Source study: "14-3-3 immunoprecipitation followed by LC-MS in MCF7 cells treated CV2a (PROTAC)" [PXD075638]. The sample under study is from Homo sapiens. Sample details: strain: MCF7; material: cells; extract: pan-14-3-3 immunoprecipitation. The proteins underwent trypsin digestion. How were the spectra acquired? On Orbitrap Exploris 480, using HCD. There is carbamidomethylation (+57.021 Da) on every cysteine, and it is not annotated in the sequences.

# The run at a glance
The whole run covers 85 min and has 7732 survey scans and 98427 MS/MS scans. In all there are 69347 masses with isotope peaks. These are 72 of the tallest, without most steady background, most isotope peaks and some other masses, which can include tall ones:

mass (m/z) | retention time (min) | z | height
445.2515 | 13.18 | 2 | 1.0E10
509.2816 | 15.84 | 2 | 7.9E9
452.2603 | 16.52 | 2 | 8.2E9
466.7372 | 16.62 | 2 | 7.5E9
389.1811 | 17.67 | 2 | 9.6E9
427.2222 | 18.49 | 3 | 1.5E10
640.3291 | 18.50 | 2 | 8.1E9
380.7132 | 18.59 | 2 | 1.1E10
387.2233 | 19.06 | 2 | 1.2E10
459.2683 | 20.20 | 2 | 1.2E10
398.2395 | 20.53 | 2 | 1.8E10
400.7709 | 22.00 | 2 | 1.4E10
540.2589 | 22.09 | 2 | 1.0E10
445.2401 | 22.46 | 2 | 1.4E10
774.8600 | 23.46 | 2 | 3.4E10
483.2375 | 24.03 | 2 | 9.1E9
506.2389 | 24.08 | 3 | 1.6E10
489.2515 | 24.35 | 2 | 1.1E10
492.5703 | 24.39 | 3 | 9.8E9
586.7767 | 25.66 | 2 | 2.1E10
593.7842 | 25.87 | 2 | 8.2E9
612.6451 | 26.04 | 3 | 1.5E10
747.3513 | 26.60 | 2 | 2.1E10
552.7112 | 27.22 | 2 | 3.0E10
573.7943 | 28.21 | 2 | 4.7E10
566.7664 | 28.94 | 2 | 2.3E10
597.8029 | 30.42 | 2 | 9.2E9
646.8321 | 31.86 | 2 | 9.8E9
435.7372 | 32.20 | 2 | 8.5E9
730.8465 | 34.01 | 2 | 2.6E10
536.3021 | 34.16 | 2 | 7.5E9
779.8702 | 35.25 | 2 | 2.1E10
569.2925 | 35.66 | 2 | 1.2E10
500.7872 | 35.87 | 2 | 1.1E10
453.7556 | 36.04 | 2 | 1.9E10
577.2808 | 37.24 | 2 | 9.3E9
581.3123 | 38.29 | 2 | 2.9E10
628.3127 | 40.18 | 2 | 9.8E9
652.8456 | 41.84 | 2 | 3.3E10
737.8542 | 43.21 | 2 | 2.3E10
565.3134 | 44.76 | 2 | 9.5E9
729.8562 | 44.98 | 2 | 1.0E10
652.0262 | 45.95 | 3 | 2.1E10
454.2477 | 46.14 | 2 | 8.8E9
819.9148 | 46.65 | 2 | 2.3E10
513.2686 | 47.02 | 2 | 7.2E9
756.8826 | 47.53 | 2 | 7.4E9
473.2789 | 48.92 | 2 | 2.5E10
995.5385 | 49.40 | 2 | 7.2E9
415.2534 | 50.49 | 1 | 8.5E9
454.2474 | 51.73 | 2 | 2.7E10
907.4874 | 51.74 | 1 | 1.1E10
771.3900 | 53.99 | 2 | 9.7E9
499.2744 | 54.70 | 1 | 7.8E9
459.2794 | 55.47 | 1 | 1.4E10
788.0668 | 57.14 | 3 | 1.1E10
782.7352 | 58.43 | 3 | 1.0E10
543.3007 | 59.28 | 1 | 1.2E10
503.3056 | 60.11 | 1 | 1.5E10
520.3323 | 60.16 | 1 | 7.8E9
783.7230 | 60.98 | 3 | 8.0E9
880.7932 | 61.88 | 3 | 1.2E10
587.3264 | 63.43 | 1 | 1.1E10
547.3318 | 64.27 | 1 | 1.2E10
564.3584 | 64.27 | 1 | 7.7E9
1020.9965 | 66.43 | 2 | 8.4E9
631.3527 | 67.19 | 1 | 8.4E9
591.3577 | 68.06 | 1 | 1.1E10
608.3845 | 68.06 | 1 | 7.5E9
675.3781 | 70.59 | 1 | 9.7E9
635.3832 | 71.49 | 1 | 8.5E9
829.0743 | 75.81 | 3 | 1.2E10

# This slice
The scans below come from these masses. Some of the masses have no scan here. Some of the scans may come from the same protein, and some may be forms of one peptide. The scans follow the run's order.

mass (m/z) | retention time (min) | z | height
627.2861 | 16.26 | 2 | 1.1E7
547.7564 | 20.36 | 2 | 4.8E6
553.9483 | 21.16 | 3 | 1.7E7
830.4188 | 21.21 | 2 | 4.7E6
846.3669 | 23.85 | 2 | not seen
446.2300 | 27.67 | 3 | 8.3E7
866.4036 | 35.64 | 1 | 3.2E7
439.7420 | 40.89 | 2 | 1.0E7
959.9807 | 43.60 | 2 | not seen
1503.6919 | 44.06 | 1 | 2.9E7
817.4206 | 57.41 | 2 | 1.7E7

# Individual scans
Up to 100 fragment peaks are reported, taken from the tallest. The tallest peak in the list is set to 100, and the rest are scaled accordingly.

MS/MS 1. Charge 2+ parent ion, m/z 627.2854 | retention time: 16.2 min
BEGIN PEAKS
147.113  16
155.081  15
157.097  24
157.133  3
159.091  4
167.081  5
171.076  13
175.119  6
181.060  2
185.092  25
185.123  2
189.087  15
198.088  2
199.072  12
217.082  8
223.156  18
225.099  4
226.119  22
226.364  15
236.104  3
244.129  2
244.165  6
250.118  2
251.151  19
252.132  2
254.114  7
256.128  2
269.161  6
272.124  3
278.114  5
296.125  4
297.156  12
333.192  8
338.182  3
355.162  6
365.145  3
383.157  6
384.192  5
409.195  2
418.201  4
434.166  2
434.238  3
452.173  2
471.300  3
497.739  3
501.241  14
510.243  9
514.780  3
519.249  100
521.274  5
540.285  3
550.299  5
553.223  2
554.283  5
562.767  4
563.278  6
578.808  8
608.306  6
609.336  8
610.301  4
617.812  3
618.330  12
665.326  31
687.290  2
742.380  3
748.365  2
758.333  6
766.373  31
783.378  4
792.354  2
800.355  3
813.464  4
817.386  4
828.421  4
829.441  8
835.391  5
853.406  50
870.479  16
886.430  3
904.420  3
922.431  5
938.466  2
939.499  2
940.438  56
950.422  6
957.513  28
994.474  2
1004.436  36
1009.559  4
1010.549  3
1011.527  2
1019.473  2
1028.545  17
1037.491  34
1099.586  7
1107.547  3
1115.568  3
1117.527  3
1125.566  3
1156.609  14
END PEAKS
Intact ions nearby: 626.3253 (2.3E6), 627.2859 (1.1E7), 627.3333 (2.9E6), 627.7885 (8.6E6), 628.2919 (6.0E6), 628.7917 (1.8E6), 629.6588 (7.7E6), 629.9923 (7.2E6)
Fragment matches: y1 (147.113), int SP-CO (157.097), immonium W (159.091), int SP-H2O (167.081), int SP (185.092), a2 (189.087), b2-H2O (199.072), b2 (217.082), int SPS-H2O (254.114), int SPS (272.124), b3-H2O (296.125), y2 (333.192), b4-H2O (383.157), y8-H2O++ (418.201), y3 (434.238), y10-H2O++ (510.243), y10++ (519.249), y4 (521.274), y11++ (562.767), y5 (608.306), y6 (665.326), y7-H2O (748.365), y7 (766.373), y8-H2O (835.391), y8 (853.406), y9-H2O (922.431), y9 (940.438), y10-H2O (1019.473), y10 (1037.491)
Candidate sequences:
1. ESPSSTGSSTWK [high]

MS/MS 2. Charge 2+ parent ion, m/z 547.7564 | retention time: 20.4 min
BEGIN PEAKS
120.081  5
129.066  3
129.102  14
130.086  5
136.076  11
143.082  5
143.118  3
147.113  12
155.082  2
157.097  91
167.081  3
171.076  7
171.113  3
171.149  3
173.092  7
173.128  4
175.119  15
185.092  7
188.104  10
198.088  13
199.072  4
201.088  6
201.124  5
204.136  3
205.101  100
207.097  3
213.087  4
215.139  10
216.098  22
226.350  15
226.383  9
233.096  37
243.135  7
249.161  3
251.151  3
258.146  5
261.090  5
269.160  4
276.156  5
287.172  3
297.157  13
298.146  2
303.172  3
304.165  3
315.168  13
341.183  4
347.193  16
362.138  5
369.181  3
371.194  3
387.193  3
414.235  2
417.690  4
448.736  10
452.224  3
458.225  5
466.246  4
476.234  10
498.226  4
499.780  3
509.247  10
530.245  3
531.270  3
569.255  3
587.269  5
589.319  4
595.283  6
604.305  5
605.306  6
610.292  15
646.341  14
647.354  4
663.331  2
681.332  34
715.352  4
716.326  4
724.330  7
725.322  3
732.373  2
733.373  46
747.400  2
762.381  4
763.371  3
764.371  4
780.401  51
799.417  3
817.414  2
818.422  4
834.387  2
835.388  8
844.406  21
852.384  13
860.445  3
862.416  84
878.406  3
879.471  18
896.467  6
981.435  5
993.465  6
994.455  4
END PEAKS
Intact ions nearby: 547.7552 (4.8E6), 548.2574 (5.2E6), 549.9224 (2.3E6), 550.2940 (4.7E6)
Fragment matches: y1-H2O (129.102), y1-NH3 (130.086), y1 (147.113), a2 (205.101), b2 (233.096), y2-H2O (258.146), y2 (276.156), y3 (347.193), b3 (362.138), int GLEA (371.194), y4-H2O (458.225), y4 (476.234), y5 (589.319), y6 (646.341), y7 (733.373), y8-H2O (844.406), y8 (862.416), y9 (993.465)
Candidate sequences:
1. TMESGLEAEK [high]

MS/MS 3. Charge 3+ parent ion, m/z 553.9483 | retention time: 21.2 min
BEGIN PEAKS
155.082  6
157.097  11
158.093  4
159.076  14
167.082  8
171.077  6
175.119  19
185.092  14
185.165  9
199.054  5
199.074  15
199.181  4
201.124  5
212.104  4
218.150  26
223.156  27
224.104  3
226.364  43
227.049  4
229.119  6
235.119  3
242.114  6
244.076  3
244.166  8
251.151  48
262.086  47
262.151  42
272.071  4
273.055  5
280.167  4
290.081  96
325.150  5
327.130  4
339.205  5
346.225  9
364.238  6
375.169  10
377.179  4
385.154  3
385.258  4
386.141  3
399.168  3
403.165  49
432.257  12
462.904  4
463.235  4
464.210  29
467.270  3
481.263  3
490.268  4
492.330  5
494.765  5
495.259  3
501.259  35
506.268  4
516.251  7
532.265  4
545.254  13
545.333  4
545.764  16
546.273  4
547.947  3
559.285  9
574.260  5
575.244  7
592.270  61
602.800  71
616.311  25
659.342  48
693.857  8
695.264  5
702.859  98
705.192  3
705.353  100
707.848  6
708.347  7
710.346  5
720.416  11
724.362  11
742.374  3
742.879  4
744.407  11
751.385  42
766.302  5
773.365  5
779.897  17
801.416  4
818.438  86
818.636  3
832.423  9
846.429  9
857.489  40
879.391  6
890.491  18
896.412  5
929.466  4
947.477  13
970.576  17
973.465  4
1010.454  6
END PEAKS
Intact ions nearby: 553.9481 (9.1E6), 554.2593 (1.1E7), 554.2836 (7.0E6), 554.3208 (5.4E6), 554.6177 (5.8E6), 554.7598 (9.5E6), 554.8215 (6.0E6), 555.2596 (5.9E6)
Fragment matches: y1-NH3 (158.093), b2 (159.076), y1 (175.119), int GPS-H2O (224.104), int GPS (242.114), b4-H2O (325.150), y4 (432.257), y9++ (494.765), y14+++ (501.259), parent-H2O+++ (547.947), y10++ (559.285), y11++ (602.800), y6-H2O (616.311), y12++ (659.342), y13-H2O++ (693.857), y13++ (702.859), b14++ (707.848), b14++ 13C (708.347), y14-H2O++ (742.374), y14-NH3++ (742.879), y14++ (751.385), y15++ (779.897), y8 (832.423)
Candidate sequences:
1. TGPSLSERPTSDSVAR [high]
Another precursor seems to contribute: CEILQSDSR, 2+, precursor 554.26. Ions: y2 (262.151), b2 (290.081), y3 (377.179), b3 (403.165), y4 (464.210), b4 (516.251), y5 (592.270), y6 (705.353), y7 (818.438), y8 (947.477)

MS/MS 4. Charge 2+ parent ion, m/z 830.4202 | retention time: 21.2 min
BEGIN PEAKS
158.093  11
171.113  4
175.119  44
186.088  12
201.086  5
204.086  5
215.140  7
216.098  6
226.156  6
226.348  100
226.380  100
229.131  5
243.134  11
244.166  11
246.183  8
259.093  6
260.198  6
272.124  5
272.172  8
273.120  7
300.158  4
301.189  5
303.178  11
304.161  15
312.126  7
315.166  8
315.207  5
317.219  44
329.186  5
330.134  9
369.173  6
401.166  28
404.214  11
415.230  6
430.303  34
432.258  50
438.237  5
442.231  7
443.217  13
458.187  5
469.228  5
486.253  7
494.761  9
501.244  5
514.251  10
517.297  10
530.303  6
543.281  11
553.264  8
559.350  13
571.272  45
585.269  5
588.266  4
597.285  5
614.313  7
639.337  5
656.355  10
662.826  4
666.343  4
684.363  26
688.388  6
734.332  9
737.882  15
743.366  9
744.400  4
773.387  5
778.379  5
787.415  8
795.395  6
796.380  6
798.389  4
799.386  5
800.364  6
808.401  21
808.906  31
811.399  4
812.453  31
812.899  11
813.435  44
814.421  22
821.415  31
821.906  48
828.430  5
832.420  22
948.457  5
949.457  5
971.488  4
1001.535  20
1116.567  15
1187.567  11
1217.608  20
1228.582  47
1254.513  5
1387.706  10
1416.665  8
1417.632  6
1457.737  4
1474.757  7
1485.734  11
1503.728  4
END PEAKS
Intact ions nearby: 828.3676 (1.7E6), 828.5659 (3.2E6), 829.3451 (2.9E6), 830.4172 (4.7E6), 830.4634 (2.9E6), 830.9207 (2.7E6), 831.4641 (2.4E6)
Same neutral mass as scan 3, at another charge and at about the same time. The peaks in common include scan 3's y1, y4, y8 and y9++.
Fragment matches: y1-NH3 (158.093), y1 (175.119), y2-NH3 (229.131), int PTSD (401.166), y4-NH3 (415.230), y4 (432.258), b5-H2O (438.237), y9-NH3++ (486.253), y9++ (494.761), int PSLSE (514.251), b6 (543.281), b15++ (743.366), b8-NH3 (811.399), y8-H2O (814.421), parent-H2O++ (821.415), parent-NH3++ (821.906), b8 (828.430), y8 (832.420), y9-NH3 (971.488), y11-NH3 (1187.567), b12 (1228.582), y13-NH3 (1387.706), a15 (1457.737), b15 (1485.734)
Candidate sequences:
1. TGPSLSERPTSDSVAR [fairly high]

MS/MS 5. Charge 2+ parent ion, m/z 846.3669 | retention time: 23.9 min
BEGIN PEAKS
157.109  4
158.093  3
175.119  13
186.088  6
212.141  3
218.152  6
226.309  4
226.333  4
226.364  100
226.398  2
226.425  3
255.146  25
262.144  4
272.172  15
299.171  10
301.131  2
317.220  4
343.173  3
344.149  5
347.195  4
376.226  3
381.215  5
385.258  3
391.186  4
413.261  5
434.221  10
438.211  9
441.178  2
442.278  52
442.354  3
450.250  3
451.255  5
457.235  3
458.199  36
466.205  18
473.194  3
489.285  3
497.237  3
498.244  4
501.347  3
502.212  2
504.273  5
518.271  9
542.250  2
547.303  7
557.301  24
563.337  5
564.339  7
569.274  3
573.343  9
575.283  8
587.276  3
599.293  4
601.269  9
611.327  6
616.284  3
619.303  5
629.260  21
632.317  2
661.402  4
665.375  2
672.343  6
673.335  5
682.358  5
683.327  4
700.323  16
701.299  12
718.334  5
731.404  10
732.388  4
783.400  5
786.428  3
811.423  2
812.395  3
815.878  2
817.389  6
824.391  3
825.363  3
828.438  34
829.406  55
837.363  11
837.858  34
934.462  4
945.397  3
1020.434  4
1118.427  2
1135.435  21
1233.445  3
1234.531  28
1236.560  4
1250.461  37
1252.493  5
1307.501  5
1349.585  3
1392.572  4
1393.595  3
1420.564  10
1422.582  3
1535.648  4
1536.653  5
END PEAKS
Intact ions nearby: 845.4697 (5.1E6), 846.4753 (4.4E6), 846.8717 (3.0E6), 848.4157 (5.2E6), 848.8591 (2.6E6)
Fragment matches: y1-H2O (157.109), y1-NH3 (158.093), y1 (175.119), y2-NH3 (255.146), y2 (272.172), b3 (343.173), y3 (385.258), b4-NH3 (441.178), y4 (442.278), b4 (458.199), y5 (557.301), y6 (672.343), parent-H2O++ (837.363), parent-NH3++ (837.858), b11-NH3 (1118.427), b11 (1135.435), b12-NH3 (1233.445), y12 (1234.531), b12 (1250.461), b13 (1307.501), y13 (1349.585), a14 (1392.572), b14 (1420.564), y15 (1535.648), y15 13C (1536.653)
Candidate sequences:
1. RGEDAGMSSEDDGLPR [high]

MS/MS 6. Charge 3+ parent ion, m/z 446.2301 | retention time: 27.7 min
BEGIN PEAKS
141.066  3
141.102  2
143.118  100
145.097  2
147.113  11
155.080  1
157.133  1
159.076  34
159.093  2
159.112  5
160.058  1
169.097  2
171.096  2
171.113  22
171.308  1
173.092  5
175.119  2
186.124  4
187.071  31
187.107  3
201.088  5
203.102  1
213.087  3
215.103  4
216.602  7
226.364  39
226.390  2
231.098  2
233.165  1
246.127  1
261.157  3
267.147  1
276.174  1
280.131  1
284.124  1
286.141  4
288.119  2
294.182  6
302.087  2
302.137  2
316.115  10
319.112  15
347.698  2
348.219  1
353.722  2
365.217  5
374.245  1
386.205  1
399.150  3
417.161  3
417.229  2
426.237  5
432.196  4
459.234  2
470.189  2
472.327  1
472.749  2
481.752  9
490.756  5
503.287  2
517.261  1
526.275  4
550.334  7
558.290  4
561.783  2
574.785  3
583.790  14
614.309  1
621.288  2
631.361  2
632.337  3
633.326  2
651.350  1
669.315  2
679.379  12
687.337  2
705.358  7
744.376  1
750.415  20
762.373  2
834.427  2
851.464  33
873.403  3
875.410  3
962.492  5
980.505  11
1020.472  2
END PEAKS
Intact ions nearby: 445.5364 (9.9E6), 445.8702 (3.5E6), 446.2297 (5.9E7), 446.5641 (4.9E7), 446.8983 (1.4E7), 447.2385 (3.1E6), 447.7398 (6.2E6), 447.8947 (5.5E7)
Fragment matches: no ion series assigned
Candidate sequences: unassigned

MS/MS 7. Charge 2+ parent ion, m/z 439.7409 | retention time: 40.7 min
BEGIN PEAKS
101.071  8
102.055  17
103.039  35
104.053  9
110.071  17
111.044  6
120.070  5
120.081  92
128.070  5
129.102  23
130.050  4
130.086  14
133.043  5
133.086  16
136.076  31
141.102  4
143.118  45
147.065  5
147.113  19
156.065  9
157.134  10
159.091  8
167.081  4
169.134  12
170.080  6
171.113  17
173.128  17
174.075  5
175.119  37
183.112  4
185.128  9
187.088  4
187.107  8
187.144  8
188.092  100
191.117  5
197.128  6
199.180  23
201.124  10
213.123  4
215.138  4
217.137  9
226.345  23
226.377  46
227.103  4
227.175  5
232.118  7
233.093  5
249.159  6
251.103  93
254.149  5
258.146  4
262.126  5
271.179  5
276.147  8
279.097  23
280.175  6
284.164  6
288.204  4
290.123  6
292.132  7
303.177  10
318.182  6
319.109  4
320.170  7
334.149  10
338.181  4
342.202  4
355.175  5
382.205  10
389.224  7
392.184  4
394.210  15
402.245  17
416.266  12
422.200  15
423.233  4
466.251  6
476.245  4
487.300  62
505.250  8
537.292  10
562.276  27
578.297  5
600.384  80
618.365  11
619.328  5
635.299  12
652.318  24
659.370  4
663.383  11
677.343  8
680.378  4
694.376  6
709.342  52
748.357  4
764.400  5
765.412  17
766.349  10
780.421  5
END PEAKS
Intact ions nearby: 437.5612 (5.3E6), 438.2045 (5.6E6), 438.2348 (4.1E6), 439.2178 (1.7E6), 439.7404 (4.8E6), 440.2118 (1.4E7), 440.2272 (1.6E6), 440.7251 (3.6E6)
Fragment matches: immonium Q (101.071), immonium Y (136.076), y1 (175.119), a2 (251.103), y2-NH3 (271.179), b2 (279.097), y2 (288.204), b3 (392.184), y3 (416.266), y4 (487.300), y5 (600.384)
Candidate sequences:
1. DYLAQIR [fairly high]

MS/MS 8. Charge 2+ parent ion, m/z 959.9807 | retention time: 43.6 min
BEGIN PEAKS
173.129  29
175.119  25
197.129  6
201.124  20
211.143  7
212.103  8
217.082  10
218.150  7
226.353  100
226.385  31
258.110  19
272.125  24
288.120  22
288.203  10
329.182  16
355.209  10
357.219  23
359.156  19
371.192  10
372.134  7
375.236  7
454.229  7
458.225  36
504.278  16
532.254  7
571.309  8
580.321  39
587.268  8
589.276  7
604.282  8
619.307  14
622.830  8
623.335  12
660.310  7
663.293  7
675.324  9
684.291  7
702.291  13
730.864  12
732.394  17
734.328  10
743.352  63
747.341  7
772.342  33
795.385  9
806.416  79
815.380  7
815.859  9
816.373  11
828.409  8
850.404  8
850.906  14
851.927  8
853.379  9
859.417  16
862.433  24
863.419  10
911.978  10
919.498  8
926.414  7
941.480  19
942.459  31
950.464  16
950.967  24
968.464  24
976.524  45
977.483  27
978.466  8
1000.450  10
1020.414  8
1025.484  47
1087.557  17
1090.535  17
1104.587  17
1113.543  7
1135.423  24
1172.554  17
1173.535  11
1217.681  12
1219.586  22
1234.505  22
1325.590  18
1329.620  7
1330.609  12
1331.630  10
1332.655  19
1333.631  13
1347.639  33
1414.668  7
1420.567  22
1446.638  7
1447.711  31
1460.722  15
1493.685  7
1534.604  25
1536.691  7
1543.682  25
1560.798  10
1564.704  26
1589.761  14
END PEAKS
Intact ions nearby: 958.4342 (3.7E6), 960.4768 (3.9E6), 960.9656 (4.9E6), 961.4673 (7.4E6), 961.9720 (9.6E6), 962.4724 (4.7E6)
Fragment matches: y2-NH3 (201.124), b2 (217.082), y2 (218.150), int EAA (272.125), b3 (288.120), y3 (355.209), b4 (359.156), int AALD (371.192), b5-H2O (454.229), y5 (580.321), b6 (587.268), int PEPQH (589.276), int PEPQHA (660.310), b7 (702.291), y7 (806.416), b8 (815.380), y8 (919.498), b9-NH3 (926.414), parent-H2O++ (950.967), y9 (976.524), b10 (1000.450), y10-NH3 (1087.557), y10 (1104.587), b11 (1113.543), y13 (1447.711), y14 (1560.798)
Candidate sequences:
1. SEAALDDLQGLPEPQHAK [high]
Another precursor seems to contribute: SIQEIQELDKDDESLR, 2+, precursor 959.47. Ions: y1 (175.119), y2 (288.203), b3 (329.182), y3 (375.236), b4 (458.225), y4 (504.278), b5 (571.309), y5 (619.307), y6 (734.328), b7 (828.409), y7 (862.433), y9 (1090.535), y10 (1219.586), y11 (1347.639), b12 (1414.668), y12 (1460.722), y13 (1589.761)

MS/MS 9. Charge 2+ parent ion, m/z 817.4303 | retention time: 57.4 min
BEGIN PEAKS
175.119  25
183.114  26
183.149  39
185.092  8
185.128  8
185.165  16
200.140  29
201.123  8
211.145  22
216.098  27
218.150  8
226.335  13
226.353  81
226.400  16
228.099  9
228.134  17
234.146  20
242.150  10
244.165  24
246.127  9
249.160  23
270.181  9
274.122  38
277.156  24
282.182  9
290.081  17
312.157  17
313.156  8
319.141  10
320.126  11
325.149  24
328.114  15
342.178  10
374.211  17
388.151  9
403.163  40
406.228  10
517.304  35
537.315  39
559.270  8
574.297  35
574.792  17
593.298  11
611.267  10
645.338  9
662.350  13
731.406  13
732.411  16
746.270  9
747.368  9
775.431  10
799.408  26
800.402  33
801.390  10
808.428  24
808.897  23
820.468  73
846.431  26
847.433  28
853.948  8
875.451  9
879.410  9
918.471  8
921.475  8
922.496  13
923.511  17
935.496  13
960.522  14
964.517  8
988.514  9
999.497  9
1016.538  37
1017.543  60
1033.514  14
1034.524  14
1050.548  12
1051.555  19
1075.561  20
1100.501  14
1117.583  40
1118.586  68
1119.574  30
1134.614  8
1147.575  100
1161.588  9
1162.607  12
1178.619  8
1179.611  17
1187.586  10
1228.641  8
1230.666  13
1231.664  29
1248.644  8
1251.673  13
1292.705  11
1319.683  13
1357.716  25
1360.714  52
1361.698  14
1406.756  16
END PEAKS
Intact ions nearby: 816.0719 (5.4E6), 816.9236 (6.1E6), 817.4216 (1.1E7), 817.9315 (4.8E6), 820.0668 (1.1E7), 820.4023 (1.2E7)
Fragment matches: y1 (175.119), a2 (249.160), b2 (277.156), int PDD (328.114), b3 (374.211), y5 (537.315), y11++ (574.297), int PDDPSV (611.267), parent-H2O++ (808.428), y8 (820.468), y9-NH3 (918.471), y9 (935.496), y11 (1147.575), y13 (1357.716)
Candidate sequences:
1. IYPLPDDPSVPAPPR [medium]

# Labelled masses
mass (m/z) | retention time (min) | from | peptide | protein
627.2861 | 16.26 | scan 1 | ESPSSTGSSTWK | CRACDL
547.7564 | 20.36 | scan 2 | TMESGLEAEK | RASSF8
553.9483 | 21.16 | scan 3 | TGPSLSERPTSDSVAR | RASSF8
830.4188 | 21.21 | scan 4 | TGPSLSERPTSDSVAR | RASSF8
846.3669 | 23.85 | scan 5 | RGEDAGMSSEDDGLPR | CRACDL
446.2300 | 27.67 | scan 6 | no label | -
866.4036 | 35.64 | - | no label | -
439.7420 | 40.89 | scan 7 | DYLAQIR | RASSF8
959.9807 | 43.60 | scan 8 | SEAALDDLQGLPEPQHAK | CRACDL
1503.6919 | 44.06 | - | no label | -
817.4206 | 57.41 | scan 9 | IYPLPDDPSVPAPPR (uncertain) | -

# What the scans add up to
- Scans 1, 5 and 8: 3 peptides of CRACD-like protein (CRACDL, Q6NV74). These scans cover residues 44-55, 147-162 and 609-626 of its 962 residues.
- Scans 2, 3, 4 and 7: 3 peptides of Ras association domain-containing protein 8 (RASSF8, Q8NHQ8). These scans cover residues 80-95 and 260-276 of its 419 residues.